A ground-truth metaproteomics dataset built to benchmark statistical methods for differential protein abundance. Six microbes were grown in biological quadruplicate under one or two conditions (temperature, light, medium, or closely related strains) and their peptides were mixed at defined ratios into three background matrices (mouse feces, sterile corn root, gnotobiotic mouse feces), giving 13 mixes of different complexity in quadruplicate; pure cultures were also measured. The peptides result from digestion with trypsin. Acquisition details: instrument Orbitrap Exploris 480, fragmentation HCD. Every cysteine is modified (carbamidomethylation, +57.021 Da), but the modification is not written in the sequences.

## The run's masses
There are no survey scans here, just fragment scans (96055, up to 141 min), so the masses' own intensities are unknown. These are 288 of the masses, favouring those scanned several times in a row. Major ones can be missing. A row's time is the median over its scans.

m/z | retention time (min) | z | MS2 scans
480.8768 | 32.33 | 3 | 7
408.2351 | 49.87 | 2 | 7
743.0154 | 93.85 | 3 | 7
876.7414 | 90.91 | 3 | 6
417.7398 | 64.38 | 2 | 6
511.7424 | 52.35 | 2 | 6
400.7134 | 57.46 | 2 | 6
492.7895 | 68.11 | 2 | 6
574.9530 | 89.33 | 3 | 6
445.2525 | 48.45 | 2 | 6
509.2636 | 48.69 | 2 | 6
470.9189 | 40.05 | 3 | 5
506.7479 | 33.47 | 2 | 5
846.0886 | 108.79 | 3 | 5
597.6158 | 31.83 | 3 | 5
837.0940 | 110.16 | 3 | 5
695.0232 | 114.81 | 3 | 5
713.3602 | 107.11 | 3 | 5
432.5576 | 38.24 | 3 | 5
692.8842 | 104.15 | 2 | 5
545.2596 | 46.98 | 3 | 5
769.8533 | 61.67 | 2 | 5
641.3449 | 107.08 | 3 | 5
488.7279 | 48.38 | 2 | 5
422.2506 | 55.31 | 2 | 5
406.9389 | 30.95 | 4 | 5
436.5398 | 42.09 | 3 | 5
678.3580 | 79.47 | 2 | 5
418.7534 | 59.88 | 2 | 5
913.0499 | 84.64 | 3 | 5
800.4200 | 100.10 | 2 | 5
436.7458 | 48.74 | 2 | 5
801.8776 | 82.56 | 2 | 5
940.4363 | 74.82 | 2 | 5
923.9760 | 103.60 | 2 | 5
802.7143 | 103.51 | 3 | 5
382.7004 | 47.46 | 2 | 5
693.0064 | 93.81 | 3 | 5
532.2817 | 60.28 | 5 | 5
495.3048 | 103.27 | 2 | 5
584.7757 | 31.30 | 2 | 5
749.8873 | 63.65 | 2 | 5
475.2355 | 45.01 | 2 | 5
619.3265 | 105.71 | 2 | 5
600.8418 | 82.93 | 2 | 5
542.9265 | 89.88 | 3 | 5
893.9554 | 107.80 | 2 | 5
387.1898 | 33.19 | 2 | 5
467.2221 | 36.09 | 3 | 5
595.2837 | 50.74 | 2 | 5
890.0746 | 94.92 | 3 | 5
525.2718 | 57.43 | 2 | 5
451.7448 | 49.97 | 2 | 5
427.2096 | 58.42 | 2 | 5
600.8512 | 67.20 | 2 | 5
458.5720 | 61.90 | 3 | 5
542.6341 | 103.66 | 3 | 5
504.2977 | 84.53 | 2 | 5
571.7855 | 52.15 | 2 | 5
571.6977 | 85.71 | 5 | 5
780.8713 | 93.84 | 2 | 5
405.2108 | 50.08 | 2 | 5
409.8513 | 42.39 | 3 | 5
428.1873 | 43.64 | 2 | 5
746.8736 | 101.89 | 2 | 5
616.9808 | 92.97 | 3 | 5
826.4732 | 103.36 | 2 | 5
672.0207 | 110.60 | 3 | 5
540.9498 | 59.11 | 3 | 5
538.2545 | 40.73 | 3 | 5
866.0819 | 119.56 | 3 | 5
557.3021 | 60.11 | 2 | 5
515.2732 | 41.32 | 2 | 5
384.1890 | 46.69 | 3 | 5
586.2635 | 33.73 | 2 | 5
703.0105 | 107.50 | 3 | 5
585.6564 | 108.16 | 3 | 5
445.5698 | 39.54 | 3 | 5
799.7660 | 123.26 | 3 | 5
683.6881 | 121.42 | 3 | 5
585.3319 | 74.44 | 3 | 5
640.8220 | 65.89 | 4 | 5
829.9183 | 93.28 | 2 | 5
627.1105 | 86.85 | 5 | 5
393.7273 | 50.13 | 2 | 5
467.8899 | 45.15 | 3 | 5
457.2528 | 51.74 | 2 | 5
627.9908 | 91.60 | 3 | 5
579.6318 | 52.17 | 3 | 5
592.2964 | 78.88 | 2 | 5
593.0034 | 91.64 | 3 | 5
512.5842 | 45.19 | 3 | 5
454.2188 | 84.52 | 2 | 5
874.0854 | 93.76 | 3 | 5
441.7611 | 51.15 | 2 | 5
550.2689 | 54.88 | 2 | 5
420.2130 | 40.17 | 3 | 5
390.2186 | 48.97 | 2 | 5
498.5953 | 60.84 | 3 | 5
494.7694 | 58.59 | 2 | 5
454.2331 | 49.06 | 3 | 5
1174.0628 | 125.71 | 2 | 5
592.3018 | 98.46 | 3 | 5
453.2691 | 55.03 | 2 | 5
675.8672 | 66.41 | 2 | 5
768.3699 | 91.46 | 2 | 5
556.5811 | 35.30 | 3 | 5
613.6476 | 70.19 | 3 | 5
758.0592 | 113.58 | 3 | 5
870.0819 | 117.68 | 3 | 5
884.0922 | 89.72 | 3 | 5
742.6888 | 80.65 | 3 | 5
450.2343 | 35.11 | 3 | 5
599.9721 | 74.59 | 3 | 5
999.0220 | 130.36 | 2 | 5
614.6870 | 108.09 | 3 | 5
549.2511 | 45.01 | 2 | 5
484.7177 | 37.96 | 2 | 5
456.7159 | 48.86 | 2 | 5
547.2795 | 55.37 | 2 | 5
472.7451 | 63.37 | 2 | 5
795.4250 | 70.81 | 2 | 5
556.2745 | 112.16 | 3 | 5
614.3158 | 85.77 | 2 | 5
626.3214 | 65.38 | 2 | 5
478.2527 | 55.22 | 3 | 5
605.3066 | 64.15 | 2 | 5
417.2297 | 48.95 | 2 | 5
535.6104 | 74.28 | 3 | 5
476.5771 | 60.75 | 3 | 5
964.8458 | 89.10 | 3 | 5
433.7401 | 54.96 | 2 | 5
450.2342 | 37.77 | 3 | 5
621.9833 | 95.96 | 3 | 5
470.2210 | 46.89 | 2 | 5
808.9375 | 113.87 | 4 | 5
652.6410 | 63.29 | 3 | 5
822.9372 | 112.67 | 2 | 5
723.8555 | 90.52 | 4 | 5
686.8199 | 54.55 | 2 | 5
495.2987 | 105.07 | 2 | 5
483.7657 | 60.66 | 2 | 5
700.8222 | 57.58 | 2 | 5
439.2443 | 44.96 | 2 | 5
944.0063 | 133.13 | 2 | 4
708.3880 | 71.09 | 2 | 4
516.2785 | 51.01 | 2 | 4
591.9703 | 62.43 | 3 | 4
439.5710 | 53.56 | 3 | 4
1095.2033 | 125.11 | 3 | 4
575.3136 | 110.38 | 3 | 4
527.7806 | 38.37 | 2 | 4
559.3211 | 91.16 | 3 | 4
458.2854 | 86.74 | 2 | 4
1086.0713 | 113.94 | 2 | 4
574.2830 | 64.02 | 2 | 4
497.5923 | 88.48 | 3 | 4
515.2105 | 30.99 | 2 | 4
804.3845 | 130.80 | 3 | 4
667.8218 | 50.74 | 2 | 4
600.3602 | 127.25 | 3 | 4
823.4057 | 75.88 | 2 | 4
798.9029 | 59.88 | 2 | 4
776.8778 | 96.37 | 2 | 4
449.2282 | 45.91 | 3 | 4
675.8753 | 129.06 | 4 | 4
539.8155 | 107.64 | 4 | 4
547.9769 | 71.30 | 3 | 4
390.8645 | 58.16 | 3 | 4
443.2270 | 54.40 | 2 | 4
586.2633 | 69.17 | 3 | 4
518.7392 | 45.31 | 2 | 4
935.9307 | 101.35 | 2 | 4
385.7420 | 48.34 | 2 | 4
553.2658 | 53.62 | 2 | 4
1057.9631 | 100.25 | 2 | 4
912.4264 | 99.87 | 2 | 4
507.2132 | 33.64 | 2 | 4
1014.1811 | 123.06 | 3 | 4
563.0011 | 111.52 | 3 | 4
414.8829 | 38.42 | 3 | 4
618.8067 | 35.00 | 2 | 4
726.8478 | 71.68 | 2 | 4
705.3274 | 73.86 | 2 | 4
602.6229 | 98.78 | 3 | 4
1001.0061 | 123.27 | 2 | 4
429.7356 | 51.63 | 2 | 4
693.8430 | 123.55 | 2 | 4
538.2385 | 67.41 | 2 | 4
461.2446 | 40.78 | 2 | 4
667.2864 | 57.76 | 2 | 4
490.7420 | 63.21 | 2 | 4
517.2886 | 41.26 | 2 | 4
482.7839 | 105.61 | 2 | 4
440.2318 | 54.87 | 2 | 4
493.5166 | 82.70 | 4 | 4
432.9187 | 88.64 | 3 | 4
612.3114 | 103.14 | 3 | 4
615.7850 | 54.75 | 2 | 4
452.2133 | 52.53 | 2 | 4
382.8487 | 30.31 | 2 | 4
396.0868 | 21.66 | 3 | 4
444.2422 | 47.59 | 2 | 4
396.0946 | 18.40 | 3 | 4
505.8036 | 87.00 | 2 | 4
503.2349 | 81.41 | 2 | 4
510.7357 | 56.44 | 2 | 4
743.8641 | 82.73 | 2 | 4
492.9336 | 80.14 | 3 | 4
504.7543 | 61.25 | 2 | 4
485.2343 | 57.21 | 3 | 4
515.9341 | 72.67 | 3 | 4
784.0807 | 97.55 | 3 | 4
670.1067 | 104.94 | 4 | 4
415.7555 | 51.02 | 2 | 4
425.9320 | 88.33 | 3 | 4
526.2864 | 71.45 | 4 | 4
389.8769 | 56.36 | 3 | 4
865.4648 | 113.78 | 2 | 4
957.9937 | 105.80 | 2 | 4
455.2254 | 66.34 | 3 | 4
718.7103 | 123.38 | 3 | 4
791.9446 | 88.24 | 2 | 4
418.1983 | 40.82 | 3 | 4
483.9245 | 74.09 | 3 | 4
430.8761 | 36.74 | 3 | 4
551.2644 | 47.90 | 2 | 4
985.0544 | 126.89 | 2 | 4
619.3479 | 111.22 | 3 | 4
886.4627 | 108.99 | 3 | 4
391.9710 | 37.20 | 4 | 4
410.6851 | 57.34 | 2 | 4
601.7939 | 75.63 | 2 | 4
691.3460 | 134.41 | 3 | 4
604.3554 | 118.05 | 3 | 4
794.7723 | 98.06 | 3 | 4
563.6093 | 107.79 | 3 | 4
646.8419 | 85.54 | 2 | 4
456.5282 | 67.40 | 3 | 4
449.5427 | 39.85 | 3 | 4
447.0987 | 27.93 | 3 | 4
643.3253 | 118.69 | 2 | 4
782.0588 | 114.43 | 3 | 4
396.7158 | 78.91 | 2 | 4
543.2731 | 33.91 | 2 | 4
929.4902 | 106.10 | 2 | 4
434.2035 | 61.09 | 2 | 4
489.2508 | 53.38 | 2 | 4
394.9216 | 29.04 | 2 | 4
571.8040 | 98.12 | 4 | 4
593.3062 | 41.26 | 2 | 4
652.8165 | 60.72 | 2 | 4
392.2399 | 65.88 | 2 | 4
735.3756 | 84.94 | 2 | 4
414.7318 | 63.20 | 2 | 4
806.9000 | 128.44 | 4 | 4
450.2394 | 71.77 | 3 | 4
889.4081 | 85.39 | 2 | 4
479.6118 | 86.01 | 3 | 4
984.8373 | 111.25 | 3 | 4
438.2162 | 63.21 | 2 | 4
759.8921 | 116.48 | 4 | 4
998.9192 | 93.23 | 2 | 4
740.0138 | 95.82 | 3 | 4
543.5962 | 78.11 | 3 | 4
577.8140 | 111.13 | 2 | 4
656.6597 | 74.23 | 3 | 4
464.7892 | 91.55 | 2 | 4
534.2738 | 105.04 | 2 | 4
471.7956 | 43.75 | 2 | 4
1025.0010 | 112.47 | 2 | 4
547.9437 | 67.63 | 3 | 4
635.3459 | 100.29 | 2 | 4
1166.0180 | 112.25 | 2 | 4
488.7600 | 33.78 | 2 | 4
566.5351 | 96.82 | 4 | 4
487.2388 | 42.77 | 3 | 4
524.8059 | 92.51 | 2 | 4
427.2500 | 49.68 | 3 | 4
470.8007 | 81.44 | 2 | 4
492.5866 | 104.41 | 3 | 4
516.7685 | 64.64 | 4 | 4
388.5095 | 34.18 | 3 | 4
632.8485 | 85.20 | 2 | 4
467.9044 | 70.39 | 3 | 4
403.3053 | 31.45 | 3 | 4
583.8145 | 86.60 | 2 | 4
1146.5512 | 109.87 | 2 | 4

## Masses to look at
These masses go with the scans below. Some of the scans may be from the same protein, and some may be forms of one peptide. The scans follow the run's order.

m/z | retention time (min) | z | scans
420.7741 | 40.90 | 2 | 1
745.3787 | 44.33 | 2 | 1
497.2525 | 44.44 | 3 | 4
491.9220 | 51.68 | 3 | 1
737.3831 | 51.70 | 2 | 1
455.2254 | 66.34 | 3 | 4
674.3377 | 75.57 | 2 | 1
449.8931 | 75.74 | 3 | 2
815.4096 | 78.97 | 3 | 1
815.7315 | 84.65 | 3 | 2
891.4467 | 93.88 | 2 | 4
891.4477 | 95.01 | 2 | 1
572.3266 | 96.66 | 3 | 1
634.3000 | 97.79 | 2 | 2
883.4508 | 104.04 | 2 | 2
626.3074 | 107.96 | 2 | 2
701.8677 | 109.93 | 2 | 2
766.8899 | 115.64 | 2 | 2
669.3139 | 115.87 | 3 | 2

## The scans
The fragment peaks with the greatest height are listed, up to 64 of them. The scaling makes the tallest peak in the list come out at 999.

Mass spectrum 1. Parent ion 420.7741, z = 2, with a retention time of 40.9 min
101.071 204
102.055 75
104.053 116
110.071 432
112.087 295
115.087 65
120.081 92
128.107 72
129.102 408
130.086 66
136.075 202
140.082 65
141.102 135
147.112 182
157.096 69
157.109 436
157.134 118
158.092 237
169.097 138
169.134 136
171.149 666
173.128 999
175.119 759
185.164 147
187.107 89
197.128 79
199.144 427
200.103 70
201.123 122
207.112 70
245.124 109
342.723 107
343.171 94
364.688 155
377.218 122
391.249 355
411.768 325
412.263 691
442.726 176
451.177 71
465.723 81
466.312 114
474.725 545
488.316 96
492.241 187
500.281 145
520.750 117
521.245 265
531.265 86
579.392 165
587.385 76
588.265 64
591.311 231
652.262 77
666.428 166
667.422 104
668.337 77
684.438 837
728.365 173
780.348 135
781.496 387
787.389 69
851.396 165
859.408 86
What each peak is:
175.119: y1
488.316: y4
587.385: y5
684.438: y6
342.723: y6^2
466.312: b4
579.392: b5
666.428: b6
157.109: y1-H2O
158.092: y1-NH3
245.124: y2-NH3
411.768: precursor-H2O^2
412.263: precursor-NH3^2
112.087: imm(R-NH3)
First choice: RPVLLSR
Probability correct: 98%
Looks chimeric with: TVQAMHVDTTR/3 at m/z 420.21, with b2 201.123, y4 492.241, y5 591.311, y6 728.365, y7 859.408

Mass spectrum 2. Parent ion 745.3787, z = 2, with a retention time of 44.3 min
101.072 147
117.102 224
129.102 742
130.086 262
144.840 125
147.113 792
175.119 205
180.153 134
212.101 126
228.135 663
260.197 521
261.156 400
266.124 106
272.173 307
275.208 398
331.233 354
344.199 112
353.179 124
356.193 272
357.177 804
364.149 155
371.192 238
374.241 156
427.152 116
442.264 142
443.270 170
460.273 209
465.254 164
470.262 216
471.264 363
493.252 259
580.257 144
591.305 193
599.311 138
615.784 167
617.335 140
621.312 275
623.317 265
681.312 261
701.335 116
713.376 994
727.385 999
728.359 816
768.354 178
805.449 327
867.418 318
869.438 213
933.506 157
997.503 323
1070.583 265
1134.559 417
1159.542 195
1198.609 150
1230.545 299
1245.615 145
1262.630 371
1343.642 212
What each peak is:
147.113: y1
260.197: y2
331.233: y3
460.273: y4
869.438: y7
997.503: y8
1134.559: y9
1262.630: y10
228.135: b2
356.193: b3
493.252: b4
621.312: b5
768.354: b6
867.418: b7
1159.542: b9
580.257: b9^2
1230.545: b10
615.784: b10^2
1343.642: b11
129.102: y1-H2O
130.086: y1-NH3
442.264: y4-H2O
805.449: y7-CH4SO
933.506: y8-CH4SO
1245.615: y10-NH3
465.254: a4
713.376: precursor-CH4SO^2
364.149: int. YEA
101.072: imm(Q)
First choice: VQQHQM[Oxidation]VYEALK
Probability correct: 99%

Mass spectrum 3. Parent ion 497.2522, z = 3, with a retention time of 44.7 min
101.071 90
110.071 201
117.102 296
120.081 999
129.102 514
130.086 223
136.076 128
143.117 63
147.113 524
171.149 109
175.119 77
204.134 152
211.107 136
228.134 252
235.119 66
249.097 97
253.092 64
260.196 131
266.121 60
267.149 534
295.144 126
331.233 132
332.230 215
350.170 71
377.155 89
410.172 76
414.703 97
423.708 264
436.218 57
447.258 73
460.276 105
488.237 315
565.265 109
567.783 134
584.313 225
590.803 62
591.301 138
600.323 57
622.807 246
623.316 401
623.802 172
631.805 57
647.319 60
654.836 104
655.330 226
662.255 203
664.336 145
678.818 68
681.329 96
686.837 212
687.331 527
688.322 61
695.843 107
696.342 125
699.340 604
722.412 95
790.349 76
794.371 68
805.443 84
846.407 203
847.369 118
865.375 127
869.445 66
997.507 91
The same neutral mass as scan 2, in a different charge state and at about the same time. Recurring here: scan 2's b2, y1, y2, y3, y4, y7 and y8.
What each peak is:
147.113: y1
260.196: y2
331.233: y3
460.276: y4
722.412: y6
869.445: y7
997.507: y8
567.783: y9^2
631.805: y10^2
695.843: y11^2
228.134: b2
129.102: y1-H2O
130.086: y1-NH3
805.443: y7-CH4SO
622.807: y10-H2O^2
686.837: y11-H2O^2
687.331: y11-NH3^2
211.107: b2-NH3
410.172: int. M[Oxidation]VY
101.071: imm(Q)
110.071: imm(H)
136.076: imm(Y)
696.342: y11^2+i
First choice: VQQHQM[Oxidation]VYEALK
Probability correct: 99%

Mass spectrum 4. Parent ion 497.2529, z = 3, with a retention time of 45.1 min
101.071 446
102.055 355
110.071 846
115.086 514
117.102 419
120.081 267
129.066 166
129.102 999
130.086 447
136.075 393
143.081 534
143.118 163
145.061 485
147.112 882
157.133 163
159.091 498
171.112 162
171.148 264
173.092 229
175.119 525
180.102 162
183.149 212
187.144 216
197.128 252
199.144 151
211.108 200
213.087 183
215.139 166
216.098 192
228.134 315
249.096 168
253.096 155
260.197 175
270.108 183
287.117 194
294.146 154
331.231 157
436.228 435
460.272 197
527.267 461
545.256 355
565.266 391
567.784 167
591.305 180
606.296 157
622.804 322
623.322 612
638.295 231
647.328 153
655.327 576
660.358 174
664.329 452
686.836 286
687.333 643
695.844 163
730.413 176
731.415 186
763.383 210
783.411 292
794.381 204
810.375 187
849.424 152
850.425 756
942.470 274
The same precursor as scan 3 and at about the same time. Shared peaks include that scan's b2, y1, y2, y3, y4, y9^2 and y11^2.
What each peak is:
147.112: y1
260.197: y2
331.231: y3
460.272: y4
567.784: y9^2
695.844: y11^2
228.134: b2
129.102: y1-H2O
130.086: y1-NH3
622.804: y10-H2O^2
686.836: y11-H2O^2
687.333: y11-NH3^2
211.108: b2-NH3
101.071: imm(Q)
102.055: imm(E)
110.071: imm(H)
136.075: imm(Y)
First choice: VQQHQM[Oxidation]VYEALK
Probability correct: 99%
Looks chimeric with: SGAWM[Oxidation]SSLQSQHR/3 at m/z 497.56, with b2 145.061, y1 175.119, b3 216.098, y4 527.267, y5 655.327, y8 942.470

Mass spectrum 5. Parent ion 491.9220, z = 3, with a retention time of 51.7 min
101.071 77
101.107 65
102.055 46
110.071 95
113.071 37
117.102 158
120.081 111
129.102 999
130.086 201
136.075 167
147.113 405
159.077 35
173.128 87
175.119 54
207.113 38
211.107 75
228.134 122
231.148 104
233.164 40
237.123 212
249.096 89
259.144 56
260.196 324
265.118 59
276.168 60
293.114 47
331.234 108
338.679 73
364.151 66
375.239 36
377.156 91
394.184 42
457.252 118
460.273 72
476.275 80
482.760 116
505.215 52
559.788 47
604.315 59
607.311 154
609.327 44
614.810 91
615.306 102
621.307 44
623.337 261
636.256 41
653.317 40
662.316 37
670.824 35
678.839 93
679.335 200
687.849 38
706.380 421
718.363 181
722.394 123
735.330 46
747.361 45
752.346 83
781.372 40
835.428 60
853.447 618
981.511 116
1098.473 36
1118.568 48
Relative to scan 3, this peptide measures about 15.99 Da lighter. Recurring here: scan 3's b2, y1, y2, y3 and y4. Moved by the same mass, divided by the ion's charge: that scan's y7 to 853.447, y8 to 981.511, y9^2 to 559.788, y11^2 to 687.849.
What each peak is:
147.113: y1
260.196: y2
331.234: y3
460.273: y4
623.337: y5
722.394: y6
853.447: y7
981.511: y8
1118.568: y9
559.788: y9^2
687.849: y11^2
228.134: b2
621.307: b5
752.346: b6
129.102: y1-H2O
130.086: y1-NH3
835.428: y7-H2O
614.810: y10-H2O^2
615.306: y10-NH3^2
678.839: y11-H2O^2
679.335: y11-NH3^2
211.107: b2-NH3
735.330: b6-NH3
265.118: int. YE-CO
293.114: int. YE
364.151: int. YEA
394.184: int. QQH
101.071: imm(Q)
101.107: imm(K)
102.055: imm(E)
110.071: imm(H)
136.075: imm(Y)
First choice: VQQHQMVYEALK
Probability correct: 99%

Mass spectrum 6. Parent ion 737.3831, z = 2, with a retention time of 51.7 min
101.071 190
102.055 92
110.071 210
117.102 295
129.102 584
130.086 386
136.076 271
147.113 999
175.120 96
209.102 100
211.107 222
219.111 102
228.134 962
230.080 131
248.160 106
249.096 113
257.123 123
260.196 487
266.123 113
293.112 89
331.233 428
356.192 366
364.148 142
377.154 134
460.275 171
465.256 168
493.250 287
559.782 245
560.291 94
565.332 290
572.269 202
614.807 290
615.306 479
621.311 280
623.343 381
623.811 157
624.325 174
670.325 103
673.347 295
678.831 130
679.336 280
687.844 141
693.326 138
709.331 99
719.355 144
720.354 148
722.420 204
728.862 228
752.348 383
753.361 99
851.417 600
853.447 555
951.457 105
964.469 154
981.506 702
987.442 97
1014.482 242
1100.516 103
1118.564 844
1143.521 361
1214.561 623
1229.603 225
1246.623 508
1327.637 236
The same neutral mass as scan 5, at another charge and at about the same time. The peaks in common include scan 5's y3, y4, y5, y7, y8, y9, y9^2 and y11^2.
What each peak is:
147.113: y1
260.196: y2
331.233: y3
460.275: y4
623.343: y5
853.447: y7
981.506: y8
1118.564: y9
559.782: y9^2
1246.623: y10
623.811: y10^2
687.844: y11^2
228.134: b2
356.192: b3
493.250: b4
621.311: b5
752.348: b6
851.417: b7
1014.482: b8
1143.521: b9
572.269: b9^2
1214.561: b10
1327.637: b11
129.102: y1-H2O
130.086: y1-NH3
1229.603: y10-NH3
614.807: y10-H2O^2
615.306: y10-NH3^2
679.336: y11-NH3^2
211.107: b2-NH3
465.256: a4
728.862: precursor-NH3^2
257.123: int. QQ
266.123: int. QH
293.112: int. YE
364.148: int. YEA
101.071: imm(Q)
102.055: imm(E)
110.071: imm(H)
136.076: imm(Y)
First choice: VQQHQMVYEALK
Probability correct: 99%

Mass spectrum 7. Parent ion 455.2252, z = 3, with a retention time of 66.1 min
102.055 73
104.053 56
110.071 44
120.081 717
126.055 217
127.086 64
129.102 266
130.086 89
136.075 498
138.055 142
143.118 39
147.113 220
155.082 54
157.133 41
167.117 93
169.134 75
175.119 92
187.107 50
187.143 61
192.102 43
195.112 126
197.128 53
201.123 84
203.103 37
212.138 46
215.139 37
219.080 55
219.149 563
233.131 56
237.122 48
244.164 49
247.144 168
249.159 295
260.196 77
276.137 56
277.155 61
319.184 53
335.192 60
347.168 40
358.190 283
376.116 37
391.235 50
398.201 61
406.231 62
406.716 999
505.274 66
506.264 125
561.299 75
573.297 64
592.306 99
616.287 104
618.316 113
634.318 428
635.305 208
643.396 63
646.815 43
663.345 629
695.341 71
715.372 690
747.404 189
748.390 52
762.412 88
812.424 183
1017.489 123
What each peak is:
147.113: y1
260.196: y2
391.235: y3
506.264: y4
635.305: y5
748.390: y6
1017.489: y9
573.297: y10^2
646.815: y11^2
219.080: b2
129.102: y1-H2O
130.086: y1-NH3
155.082: b2-CH4SO
319.184: a3
102.055: imm(E)
104.053: imm(M)
First choice: AM[Oxidation]KPGDIEDMIK
Probability correct: 90%
Looks chimeric with: FVAWATSK/2 at m/z 455.24, with b2 247.144, y3 335.192, y4 406.231, y5 592.306, y6 663.345, y7 762.412

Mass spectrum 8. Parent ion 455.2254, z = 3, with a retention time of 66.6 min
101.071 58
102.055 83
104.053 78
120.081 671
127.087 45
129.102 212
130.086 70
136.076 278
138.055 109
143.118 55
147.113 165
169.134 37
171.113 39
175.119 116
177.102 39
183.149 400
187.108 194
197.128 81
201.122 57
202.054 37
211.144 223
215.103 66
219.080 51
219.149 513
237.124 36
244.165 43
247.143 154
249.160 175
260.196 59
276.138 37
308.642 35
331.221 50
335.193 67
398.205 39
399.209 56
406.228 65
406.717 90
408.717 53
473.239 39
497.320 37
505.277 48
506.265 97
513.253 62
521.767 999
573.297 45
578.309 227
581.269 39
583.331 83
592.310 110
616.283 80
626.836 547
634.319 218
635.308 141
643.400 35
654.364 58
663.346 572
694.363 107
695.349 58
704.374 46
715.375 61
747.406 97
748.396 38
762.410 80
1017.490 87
Same precursor as scan 7 and at about the same time. Shared peaks include scan 7's b2, y1, y2, y4, y5, y6, y9 and y10^2.
What each peak is:
147.113: y1
260.196: y2
506.265: y4
635.308: y5
748.396: y6
1017.490: y9
573.297: y10^2
219.080: b2
616.283: b6
308.642: b6^2
129.102: y1-H2O
130.086: y1-NH3
102.055: imm(E)
104.053: imm(M)
First choice: AM[Oxidation]KPGDIEDMIK
Probability correct: 90%

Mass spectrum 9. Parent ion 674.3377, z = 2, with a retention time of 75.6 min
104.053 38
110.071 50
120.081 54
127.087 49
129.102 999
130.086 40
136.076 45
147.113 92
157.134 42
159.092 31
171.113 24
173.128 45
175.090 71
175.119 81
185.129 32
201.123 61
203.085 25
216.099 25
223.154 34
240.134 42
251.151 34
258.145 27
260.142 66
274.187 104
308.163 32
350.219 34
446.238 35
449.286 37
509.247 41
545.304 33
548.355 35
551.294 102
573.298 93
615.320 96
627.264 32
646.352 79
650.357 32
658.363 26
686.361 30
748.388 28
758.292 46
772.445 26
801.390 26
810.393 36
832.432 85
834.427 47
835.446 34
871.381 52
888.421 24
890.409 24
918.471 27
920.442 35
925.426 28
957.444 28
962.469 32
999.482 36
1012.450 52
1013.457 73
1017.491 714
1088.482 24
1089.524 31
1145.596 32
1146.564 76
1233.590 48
Compared with scan 7, the neutral mass is about 15.99 Da lighter. Recurring here: that scan's y1, y6, y9 and y10^2. Moved by the same mass: scan 7's b2 to 203.085.
What each peak is:
147.113: y1
748.388: y6
920.442: y8
1017.491: y9
509.247: y9^2
1145.596: y10
573.298: y10^2
203.085: b2
957.444: b9
1088.482: b10
129.102: y1-H2O
130.086: y1-NH3
999.482: y9-H2O
175.090: a2
627.264: int. PGDIED
104.053: imm(M)
First choice: AMKPGDIEDMIK
Probability correct: 99%
Looks chimeric with: HIVVVGGGDTASDCVGTAFR/3 at m/z 673.33, with y1 175.119, b2 251.151, b3 350.219, b4 449.286, b5 548.355, y5 551.294, y6 650.357, y7 810.393, y8 925.426, y9 1012.450

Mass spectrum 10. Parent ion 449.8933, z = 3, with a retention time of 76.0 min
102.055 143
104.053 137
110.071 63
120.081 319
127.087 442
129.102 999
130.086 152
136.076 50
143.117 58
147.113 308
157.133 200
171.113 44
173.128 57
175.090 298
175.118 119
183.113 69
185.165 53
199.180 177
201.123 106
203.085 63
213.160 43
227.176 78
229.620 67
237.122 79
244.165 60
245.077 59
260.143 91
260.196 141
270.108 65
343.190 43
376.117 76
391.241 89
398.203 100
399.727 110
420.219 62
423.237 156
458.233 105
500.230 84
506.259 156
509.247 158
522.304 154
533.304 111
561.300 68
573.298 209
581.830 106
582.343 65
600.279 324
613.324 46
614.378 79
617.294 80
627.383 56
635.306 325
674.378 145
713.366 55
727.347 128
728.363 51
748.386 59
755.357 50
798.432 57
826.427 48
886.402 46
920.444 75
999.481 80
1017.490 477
The same neutral mass as scan 9, in a different charge state and at about the same time. Shared peaks include scan 9's b2, y1, y6, y8, y9, y9^2 and y10^2.
What each peak is:
147.113: y1
260.196: y2
391.241: y3
506.259: y4
635.306: y5
748.386: y6
920.444: y8
1017.490: y9
509.247: y9^2
573.298: y10^2
203.085: b2
600.279: b6
713.366: b7
129.102: y1-H2O
130.086: y1-NH3
617.294: y5-H2O
999.481: y9-H2O
175.090: a2
270.108: int. PGD
376.117: int. EDM
398.203: int. KPGD
102.055: imm(E)
104.053: imm(M)
First choice: AMKPGDIEDMIK
Probability correct: 99%

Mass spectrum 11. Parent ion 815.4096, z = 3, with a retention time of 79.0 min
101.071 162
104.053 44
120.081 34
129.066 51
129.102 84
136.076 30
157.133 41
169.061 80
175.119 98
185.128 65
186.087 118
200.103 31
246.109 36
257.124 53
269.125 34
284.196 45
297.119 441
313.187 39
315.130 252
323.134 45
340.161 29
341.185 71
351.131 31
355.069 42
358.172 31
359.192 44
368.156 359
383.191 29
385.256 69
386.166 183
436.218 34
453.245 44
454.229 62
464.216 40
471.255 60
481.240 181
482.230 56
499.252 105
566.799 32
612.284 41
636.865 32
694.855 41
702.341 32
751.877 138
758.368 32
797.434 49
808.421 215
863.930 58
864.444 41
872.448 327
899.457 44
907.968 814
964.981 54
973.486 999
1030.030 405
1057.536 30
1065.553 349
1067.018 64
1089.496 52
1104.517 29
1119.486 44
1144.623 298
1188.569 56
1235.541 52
What each peak is:
175.119: y1
385.256: y3
566.799: y10^2
694.855: y12^2
751.877: y13^2
808.421: y14^2
872.448: y15^2
907.968: y16^2
973.486: y17^2
1030.030: y18^2
1065.553: y19^2
315.130: b3
386.166: b4
499.252: b5
863.930: y15-NH3^2
899.457: y16-NH3^2
964.981: y17-NH3^2
169.061: b2-H2O
297.119: b3-H2O
368.156: b4-H2O
481.240: b5-H2O
482.230: b5-NH3
612.284: b6-H2O
358.172: a4
471.255: a5
129.066: int. AG
157.133: int. AL-CO
185.128: int. AL
186.087: int. GQ
200.103: int. QA
257.124: int. QQ
313.187: int. QAL
101.071: imm(Q)
104.053: imm(M)
136.076: imm(Y)
First choice: EGQALMAQLNQQYAGNGREPLR
Probability correct: 99%

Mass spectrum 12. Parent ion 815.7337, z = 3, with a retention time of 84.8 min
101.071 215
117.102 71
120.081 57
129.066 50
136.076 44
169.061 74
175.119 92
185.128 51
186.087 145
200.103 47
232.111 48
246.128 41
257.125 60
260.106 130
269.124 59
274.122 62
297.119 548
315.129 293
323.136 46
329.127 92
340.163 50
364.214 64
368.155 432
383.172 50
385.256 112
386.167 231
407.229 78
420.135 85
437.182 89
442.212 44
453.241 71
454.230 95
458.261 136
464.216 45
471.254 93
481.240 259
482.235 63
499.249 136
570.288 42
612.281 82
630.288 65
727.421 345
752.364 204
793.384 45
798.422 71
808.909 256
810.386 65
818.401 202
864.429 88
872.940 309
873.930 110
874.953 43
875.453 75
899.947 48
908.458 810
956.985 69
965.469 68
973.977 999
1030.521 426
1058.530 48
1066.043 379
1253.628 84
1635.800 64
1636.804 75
Against scan 11, the neutral mass is about 0.97 Da heavier. The peaks in common include scan 11's b3, b4, b5, y1 and y3. Shifted by that mass, divided by the ion's charge: that scan's y13^2 to 752.364, y14^2 to 808.909, y15^2 to 872.940, y16^2 to 908.458, y17^2 to 973.977.
What each peak is:
175.119: y1
385.256: y3
727.421: y6
364.214: y6^2
752.364: y13^2
808.909: y14^2
872.940: y15^2
908.458: y16^2
973.977: y17^2
1030.521: y18^2
1066.043: y19^2
315.129: b3
386.167: b4
499.249: b5
630.288: b6
864.429: y15-NH3^2
899.947: y16-NH3^2
965.469: y17-NH3^2
169.061: b2-H2O
297.119: b3-H2O
368.155: b4-H2O
481.240: b5-H2O
612.281: b6-H2O
471.254: a5
129.066: int. AG
185.128: int. AL
186.087: int. GQ
200.103: int. QA
257.125: int. QQ
101.071: imm(Q)
136.076: imm(Y)
First choice: EGQALMAQLNQQYAGN[Deamidated]GREPLR
Probability correct: 85%

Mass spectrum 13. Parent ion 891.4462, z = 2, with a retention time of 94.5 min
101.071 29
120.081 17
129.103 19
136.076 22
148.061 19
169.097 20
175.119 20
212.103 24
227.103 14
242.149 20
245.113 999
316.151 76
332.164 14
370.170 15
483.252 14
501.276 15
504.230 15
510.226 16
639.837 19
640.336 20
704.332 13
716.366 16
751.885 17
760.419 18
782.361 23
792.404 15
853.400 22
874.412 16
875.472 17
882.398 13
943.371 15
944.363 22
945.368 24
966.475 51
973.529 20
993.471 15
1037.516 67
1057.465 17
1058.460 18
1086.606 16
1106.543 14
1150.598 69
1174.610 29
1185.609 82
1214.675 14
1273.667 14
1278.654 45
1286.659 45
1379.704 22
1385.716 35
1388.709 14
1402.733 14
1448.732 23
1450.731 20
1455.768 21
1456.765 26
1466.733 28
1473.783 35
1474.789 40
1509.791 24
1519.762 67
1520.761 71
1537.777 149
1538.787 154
What each peak is:
148.061: y1
245.113: y2
316.151: y3
504.230: y5
782.361: b8
853.400: b9
966.475: b10
1037.516: b11
1150.598: b12
1278.654: b13
639.837: b13^2
1379.704: b14
1466.733: b15
1537.777: b16
227.103: y2-H2O
1086.606: b12-CH4SO
1402.733: b15-CH4SO
1448.732: b15-H2O
1473.783: b16-CH4SO
1519.762: b16-H2O
1520.761: b16-NH3
1509.791: a16
169.097: int. AP
242.149: int. LQ
101.071: imm(Q)
640.336: b13^2+i
1474.789: b16-CH4SO+i
1538.787: b16+i
First choice: GNM[Oxidation]GGVLHALALQTSAPE
Probability correct: 99%

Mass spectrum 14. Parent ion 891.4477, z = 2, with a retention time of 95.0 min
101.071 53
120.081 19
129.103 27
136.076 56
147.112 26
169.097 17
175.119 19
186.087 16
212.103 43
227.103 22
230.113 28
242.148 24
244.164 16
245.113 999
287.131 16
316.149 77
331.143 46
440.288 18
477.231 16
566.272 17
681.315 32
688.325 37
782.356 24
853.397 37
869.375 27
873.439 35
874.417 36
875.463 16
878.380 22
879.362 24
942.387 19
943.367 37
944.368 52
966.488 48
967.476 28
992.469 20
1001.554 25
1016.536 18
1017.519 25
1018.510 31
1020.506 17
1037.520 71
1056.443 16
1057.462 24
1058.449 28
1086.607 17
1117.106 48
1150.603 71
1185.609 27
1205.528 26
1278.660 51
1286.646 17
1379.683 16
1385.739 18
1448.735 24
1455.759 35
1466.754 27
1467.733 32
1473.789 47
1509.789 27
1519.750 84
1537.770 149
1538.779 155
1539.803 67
The same precursor as scan 13 and at about the same time. Shared peaks include scan 13's b10, b11, b12, b13, b15, b16, y2 and y3.
What each peak is:
245.113: y2
316.149: y3
782.356: b8
853.397: b9
966.488: b10
1037.520: b11
1150.603: b12
1278.660: b13
1466.754: b15
1537.770: b16
227.103: y2-H2O
1086.607: b12-CH4SO
1448.735: b15-H2O
1519.750: b16-H2O
1509.789: a16
169.097: int. AP
212.103: int. QT-H2O
230.113: int. QT
242.148: int. LQ
101.071: imm(Q)
1538.779: b16+i
First choice: GNM[Oxidation]GGVLHALALQTSAPE
Probability correct: 99%

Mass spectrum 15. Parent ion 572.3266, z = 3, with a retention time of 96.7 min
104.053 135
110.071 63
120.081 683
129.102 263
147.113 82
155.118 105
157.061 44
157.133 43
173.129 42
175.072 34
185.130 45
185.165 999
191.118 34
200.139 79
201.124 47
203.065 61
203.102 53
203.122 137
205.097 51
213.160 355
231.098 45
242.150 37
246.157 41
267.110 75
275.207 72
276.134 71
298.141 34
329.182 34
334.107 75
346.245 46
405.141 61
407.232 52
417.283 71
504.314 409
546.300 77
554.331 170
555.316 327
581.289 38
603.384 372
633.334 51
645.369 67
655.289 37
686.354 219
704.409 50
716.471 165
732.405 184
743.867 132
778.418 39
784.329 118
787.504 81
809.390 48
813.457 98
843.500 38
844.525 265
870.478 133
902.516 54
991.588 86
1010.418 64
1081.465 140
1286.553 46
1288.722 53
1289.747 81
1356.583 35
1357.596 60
What each peak is:
546.300: y5
645.369: y6
813.457: y8
407.232: y8^2
870.478: y9
633.334: b5
732.405: b6
902.516: b8
704.409: a6
120.081: imm(F)
First choice: RLDFTVIGPAVNVASR
Probability correct: 90%
Looks chimeric with: VLSDMAIHEPEAFGALVSAAKK/4 at m/z 571.81, with y1 147.113, b2 213.160, y2 275.207, y3 346.245, y4 417.283, y5 504.314, y6 603.384, y7 716.471, y8 787.504, y9 844.525, y10 991.588, y13 1288.722

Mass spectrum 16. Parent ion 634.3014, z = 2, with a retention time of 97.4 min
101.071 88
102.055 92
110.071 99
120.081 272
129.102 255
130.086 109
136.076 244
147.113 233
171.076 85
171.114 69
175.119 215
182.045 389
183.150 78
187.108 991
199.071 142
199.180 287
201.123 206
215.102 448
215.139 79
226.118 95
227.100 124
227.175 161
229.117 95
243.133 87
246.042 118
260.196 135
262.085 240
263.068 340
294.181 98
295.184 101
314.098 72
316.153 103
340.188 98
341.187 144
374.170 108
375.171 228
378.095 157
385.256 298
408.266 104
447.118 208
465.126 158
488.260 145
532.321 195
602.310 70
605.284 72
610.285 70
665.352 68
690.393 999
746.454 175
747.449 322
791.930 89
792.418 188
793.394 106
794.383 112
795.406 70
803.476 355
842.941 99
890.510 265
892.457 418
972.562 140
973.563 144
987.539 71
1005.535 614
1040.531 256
What each peak is:
175.119: y1
385.256: y3
532.321: y4
690.393: y6
803.476: y7
890.510: y8
1005.535: y9
263.068: b2
378.095: b3
465.126: b4
987.539: y9-H2O
199.071: b2-CH4SO
314.098: b3-CH4SO
447.118: b4-H2O
120.081: imm(F)
First choice: DM[Oxidation]DSLGTFPLR
Probability correct: 99%

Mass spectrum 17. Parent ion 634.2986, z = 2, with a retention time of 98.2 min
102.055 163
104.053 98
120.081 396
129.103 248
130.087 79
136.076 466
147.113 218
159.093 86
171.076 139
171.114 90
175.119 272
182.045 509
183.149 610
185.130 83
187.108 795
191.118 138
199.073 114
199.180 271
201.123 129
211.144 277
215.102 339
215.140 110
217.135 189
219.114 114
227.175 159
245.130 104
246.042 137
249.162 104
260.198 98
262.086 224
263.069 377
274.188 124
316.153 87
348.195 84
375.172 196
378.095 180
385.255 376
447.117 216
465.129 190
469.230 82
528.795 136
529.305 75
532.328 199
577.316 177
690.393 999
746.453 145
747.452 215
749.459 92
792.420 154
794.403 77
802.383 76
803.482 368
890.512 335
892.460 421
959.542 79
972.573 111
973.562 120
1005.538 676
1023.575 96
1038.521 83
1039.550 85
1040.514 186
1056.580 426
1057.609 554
The same precursor as scan 16. The peaks in common include that scan's b4, y1, y3, y4, y6, y7, y8 and y9.
What each peak is:
175.119: y1
385.255: y3
532.328: y4
690.393: y6
803.482: y7
890.512: y8
1005.538: y9
263.069: b2
378.095: b3
465.129: b4
199.073: b2-CH4SO
447.117: b4-H2O
316.153: int. DSL
104.053: imm(M)
120.081: imm(F)
First choice: DM[Oxidation]DSLGTFPLR
Probability correct: 90%

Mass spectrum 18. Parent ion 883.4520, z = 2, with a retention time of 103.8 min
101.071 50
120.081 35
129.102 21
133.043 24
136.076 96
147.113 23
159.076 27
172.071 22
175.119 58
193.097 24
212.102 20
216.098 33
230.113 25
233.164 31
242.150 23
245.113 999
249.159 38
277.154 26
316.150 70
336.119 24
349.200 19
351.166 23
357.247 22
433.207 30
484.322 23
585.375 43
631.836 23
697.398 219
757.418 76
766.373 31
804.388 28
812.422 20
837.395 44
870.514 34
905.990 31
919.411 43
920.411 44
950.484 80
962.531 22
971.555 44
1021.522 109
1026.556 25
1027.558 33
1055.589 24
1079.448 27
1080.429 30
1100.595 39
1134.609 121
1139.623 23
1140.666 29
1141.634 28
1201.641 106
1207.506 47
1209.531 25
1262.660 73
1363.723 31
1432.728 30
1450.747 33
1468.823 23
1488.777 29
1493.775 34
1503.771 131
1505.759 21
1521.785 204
Against scan 13, this peptide measures about 15.99 Da lighter. Recurring here: that scan's y2 and y3. Moved by the same mass: scan 13's b8 to 766.373, b9 to 837.395, b10 to 950.484, b11 to 1021.522, b12 to 1134.609.
What each peak is:
245.113: y2
316.150: y3
172.071: b2
766.373: b8
837.395: b9
950.484: b10
1021.522: b11
1134.609: b12
1262.660: b13
631.836: b13^2
1363.723: b14
1450.747: b15
1521.785: b16
1432.728: b15-H2O
1503.771: b16-H2O
212.102: int. QT-H2O
230.113: int. QT
242.150: int. LQ
101.071: imm(Q)
First choice: GNMGGVLHALALQTSAPE
Probability correct: 99%
Looks chimeric with: SAGYDTQLGGNIGTAVLTLDPPKAER/3 at m/z 882.12, with b2 159.076, y1 175.119, b3 216.098, y6 697.398, y7 812.422, y9 1026.556

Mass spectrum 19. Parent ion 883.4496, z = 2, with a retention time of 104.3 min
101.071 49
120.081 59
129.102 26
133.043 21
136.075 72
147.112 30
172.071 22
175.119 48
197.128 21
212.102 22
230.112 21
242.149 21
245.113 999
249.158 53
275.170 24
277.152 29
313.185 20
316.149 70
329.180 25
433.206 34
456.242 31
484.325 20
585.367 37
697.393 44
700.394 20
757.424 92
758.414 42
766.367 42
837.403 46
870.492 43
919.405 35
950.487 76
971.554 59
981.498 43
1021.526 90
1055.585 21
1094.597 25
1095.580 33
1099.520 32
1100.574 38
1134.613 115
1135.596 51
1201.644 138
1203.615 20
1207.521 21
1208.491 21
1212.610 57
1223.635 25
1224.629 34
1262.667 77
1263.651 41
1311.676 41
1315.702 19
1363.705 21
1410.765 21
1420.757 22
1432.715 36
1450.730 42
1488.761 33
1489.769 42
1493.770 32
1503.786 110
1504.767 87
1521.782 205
The same precursor as scan 18 and at about the same time. The peaks in common include scan 18's b10, b11, b12, b13, b14, b16, y2 and y3.
What each peak is:
245.113: y2
316.149: y3
172.071: b2
766.367: b8
837.403: b9
950.487: b10
1021.526: b11
1134.613: b12
1262.667: b13
1363.705: b14
1521.782: b16
1503.786: b16-H2O
1504.767: b16-NH3
212.102: int. QT-H2O
230.112: int. QT
242.149: int. LQ
313.185: int. ALQ
101.071: imm(Q)
First choice: GNMGGVLHALALQTSAPE
Probability correct: 99%

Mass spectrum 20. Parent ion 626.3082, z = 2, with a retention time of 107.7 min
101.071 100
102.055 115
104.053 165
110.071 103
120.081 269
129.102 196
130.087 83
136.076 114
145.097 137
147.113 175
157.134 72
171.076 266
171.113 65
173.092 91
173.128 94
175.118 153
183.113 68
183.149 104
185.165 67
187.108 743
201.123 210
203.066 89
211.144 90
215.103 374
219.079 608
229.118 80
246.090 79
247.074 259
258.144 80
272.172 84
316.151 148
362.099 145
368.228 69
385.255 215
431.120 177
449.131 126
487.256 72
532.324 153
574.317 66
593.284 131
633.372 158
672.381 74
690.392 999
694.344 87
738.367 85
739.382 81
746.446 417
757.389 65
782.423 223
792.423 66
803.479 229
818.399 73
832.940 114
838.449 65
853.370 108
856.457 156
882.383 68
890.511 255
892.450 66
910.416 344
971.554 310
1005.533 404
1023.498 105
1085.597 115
Relative to scan 17, the neutral mass is about 15.98 Da lighter. Recurring here: that scan's y1, y3, y4, y6, y7, y8 and y9.
What each peak is:
175.118: y1
385.255: y3
532.324: y4
633.372: y5
690.392: y6
803.479: y7
890.511: y8
1005.533: y9
247.074: b2
362.099: b3
449.131: b4
368.228: y3-NH3
672.381: y6-H2O
431.120: b4-H2O
219.079: a2
171.113: int. LG
173.128: int. SL-CO
183.113: int. SL-H2O
183.149: int. PL-CO
201.123: int. SL
203.066: int. DS
211.144: int. PL
316.151: int. DSL
104.053: imm(M)
120.081: imm(F)
First choice: DMDSLGTFPLR
Probability correct: 99%
Looks chimeric with: EKGPFPTVLGDISFDEK/3 at m/z 626.99, with y1 147.113, b2 258.144, y6 738.367, b7 757.389, b8 856.457, y8 910.416, y9 1023.498

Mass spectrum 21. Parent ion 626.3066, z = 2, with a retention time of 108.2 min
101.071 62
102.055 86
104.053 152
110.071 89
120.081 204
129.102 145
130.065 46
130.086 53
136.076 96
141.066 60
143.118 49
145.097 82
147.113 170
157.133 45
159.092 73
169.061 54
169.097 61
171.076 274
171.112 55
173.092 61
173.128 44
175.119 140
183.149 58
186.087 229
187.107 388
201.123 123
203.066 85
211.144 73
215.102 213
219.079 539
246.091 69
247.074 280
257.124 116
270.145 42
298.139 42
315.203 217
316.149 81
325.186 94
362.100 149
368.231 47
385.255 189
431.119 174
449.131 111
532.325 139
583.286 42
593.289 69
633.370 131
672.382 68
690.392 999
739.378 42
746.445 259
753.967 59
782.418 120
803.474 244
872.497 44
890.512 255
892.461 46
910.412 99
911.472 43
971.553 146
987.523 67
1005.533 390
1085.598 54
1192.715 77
Same precursor as scan 20 and at about the same time. Shared peaks include that scan's y1, y3, y4, y5, y6, y7, y8 and y9.
What each peak is:
175.119: y1
385.255: y3
532.325: y4
633.370: y5
690.392: y6
803.474: y7
890.512: y8
1005.533: y9
247.074: b2
362.100: b3
449.131: b4
368.231: y3-NH3
672.382: y6-H2O
872.497: y8-H2O
987.523: y9-H2O
431.119: b4-H2O
219.079: a2
143.118: int. LG-CO
171.112: int. LG
173.128: int. SL-CO
183.149: int. PL-CO
201.123: int. SL
203.066: int. DS
211.144: int. PL
104.053: imm(M)
120.081: imm(F)
First choice: DMDSLGTFPLR
Probability correct: 99%
Looks chimeric with: DVTPLMHNPQPFEILK/3 at m/z 626.99, with y1 147.113, b2 215.102, b3 316.149, y6 746.445, y8 971.553, y9 1085.598

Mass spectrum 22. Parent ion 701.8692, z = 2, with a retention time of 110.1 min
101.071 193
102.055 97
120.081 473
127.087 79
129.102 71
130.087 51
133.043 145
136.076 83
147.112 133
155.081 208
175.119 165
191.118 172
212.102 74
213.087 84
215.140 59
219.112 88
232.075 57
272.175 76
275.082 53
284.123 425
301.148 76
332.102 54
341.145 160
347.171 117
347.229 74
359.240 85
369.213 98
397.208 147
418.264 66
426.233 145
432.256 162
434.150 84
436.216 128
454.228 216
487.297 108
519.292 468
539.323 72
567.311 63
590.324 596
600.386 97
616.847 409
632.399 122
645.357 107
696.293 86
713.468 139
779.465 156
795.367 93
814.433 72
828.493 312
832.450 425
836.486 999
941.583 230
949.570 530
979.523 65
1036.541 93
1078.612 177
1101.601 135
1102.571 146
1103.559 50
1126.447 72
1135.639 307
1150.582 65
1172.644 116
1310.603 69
What each peak is:
175.119: y1
359.240: y3
487.297: y4
600.386: y5
713.468: y6
828.493: y7
941.583: y8
1101.601: y9
1172.644: y10
213.087: b2-H2O
284.123: b3-H2O
102.055: a1
101.071: imm(Q)
133.043: imm(C(cam))
First choice: ETACLDLLQAIR
Probability correct: 99%
Looks chimeric with: LGPGEIGFITASIK/2 at m/z 701.90, with y1 147.112, y3 347.229, y4 418.264, b5 454.228, b6 567.311, y6 632.399, y7 779.465, y8 836.486, y9 949.570, y10 1078.612, y11 1135.639

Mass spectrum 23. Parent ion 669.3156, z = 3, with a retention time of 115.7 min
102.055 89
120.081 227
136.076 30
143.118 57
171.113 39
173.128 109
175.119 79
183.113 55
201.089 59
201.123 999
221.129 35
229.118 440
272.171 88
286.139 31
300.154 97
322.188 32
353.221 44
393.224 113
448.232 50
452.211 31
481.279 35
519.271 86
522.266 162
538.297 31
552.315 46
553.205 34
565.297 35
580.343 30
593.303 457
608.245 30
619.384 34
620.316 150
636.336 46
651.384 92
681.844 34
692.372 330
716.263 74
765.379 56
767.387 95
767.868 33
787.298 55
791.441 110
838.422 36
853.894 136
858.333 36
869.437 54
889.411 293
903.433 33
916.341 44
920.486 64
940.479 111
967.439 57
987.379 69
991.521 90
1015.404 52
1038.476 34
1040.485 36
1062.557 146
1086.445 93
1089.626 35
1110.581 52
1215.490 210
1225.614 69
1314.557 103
What each peak is:
175.119: y1
322.188: y2
393.224: y3
522.266: y4
593.303: y5
692.372: y6
791.441: y7
920.486: y8
991.521: y9
1062.557: y10
1225.614: y11
681.844: y12^2
767.868: y14^2
853.894: y16^2
889.411: y17^2
229.118: b2
300.154: b3
1015.404: b10
1086.445: b11
1215.490: b12
608.245: b12^2
1314.557: b13
201.123: a2
143.118: int. VA-CO
171.113: int. VA
102.055: imm(E)
120.081: imm(F)
136.076: imm(Y)
First choice: DLAGDGDHYAAEVVAEAFR
Probability correct: 99%
Looks chimeric with: SLPPAADLAESDAFTALCR/3 at m/z 668.99, with y3 448.232, y4 519.271, y5 620.316, y6 767.387, y7 838.422, y9 1040.485

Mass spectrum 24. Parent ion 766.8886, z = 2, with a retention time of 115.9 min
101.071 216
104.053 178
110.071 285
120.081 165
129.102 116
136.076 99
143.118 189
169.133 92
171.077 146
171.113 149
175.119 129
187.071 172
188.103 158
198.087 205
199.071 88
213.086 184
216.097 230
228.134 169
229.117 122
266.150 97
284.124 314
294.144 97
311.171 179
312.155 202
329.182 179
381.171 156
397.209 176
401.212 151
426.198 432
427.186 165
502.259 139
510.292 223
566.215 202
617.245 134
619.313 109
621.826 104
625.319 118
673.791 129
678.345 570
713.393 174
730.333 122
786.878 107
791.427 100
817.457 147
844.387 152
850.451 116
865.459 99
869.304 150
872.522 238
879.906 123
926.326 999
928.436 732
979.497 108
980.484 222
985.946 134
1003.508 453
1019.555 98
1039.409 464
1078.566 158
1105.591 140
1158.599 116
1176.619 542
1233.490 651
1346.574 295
What each peak is:
175.119: y1
401.212: y3
619.313: y5
865.459: y7
980.484: y8
1176.619: y10
171.113: b2
228.134: b3
1158.599: y10-H2O
143.118: a2
120.081: imm(F)
First choice: GLGEPVDVFAFPER
Probability correct: 90%
Looks chimeric with: QSLDPADLLIGHIGGMDCCAR/3 at m/z 767.03, with b2 216.097, b3 329.182, y4 566.215, y7 869.304, y8 926.326, y9 1039.409, y11 1233.490, y12 1346.574

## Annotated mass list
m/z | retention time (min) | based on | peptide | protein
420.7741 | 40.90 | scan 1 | RPVLLSR | cyaA11
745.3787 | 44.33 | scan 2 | VQQHQM[Oxidation]VYEALK | BolA family transcriptional regulator (A0A3S3VHF8)
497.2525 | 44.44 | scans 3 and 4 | VQQHQM[Oxidation]VYEALK | BolA family transcriptional regulator (A0A3S3VHF8)
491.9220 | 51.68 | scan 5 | VQQHQMVYEALK | BolA family transcriptional regulator (A0A3S3VHF8)
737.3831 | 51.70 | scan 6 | VQQHQMVYEALK | BolA family transcriptional regulator (A0A3S3VHF8)
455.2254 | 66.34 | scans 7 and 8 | AM[Oxidation]KPGDIEDMIK | BolA family transcriptional regulator (A0A3S3VHF8)
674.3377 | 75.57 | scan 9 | AMKPGDIEDMIK | BolA family transcriptional regulator (A0A3S3VHF8)
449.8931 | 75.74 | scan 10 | AMKPGDIEDMIK | BolA family transcriptional regulator (A0A3S3VHF8)
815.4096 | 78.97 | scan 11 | EGQALMAQLNQQYAGNGREPLR | cyaA11
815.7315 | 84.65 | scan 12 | EGQALMAQLNQQYAGN[Deamidated]GREPLR | cyaA11
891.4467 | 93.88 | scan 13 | GNM[Oxidation]GGVLHALALQTSAPE | BolA family transcriptional regulator (A0A3S3VHF8)
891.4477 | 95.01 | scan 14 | GNM[Oxidation]GGVLHALALQTSAPE | BolA family transcriptional regulator (A0A3S3VHF8)
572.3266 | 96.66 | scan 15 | RLDFTVIGPAVNVASR | cyaA11
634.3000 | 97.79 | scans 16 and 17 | DM[Oxidation]DSLGTFPLR | cyaA11
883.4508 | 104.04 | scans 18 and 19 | GNMGGVLHALALQTSAPE | BolA family transcriptional regulator (A0A3S3VHF8)
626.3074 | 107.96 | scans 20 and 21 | DMDSLGTFPLR | cyaA11
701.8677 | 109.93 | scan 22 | ETACLDLLQAIR | cyaA11
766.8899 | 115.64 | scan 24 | GLGEPVDVFAFPER | cyaA11
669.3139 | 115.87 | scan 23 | DLAGDGDHYAAEVVAEAFR | BolA family transcriptional regulator (A0A3S3VHF8)

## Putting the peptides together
- Scans 1, 11, 12, 15, 16, 17, 20, 21, 22 and 24: 6 peptides of Adenylate/guanylate cyclase (cyaA11, Q1MBD7, Rhizobium johnstonii). These scans cover residues 286-319, 339-354, 364-370 and 381-405 of its 408 residues.
- Scans 2, 3, 4, 5, 6, 7, 8, 9, 10, 13, 14, 18, 19 and 23: 4 peptides of BolA family transcriptional regulator (B5P46_21510, A0A3S3VHF8, Rhizobium leguminosarum). These scans cover residues 2-13, 25-43 and 48-77 of its 77 residues.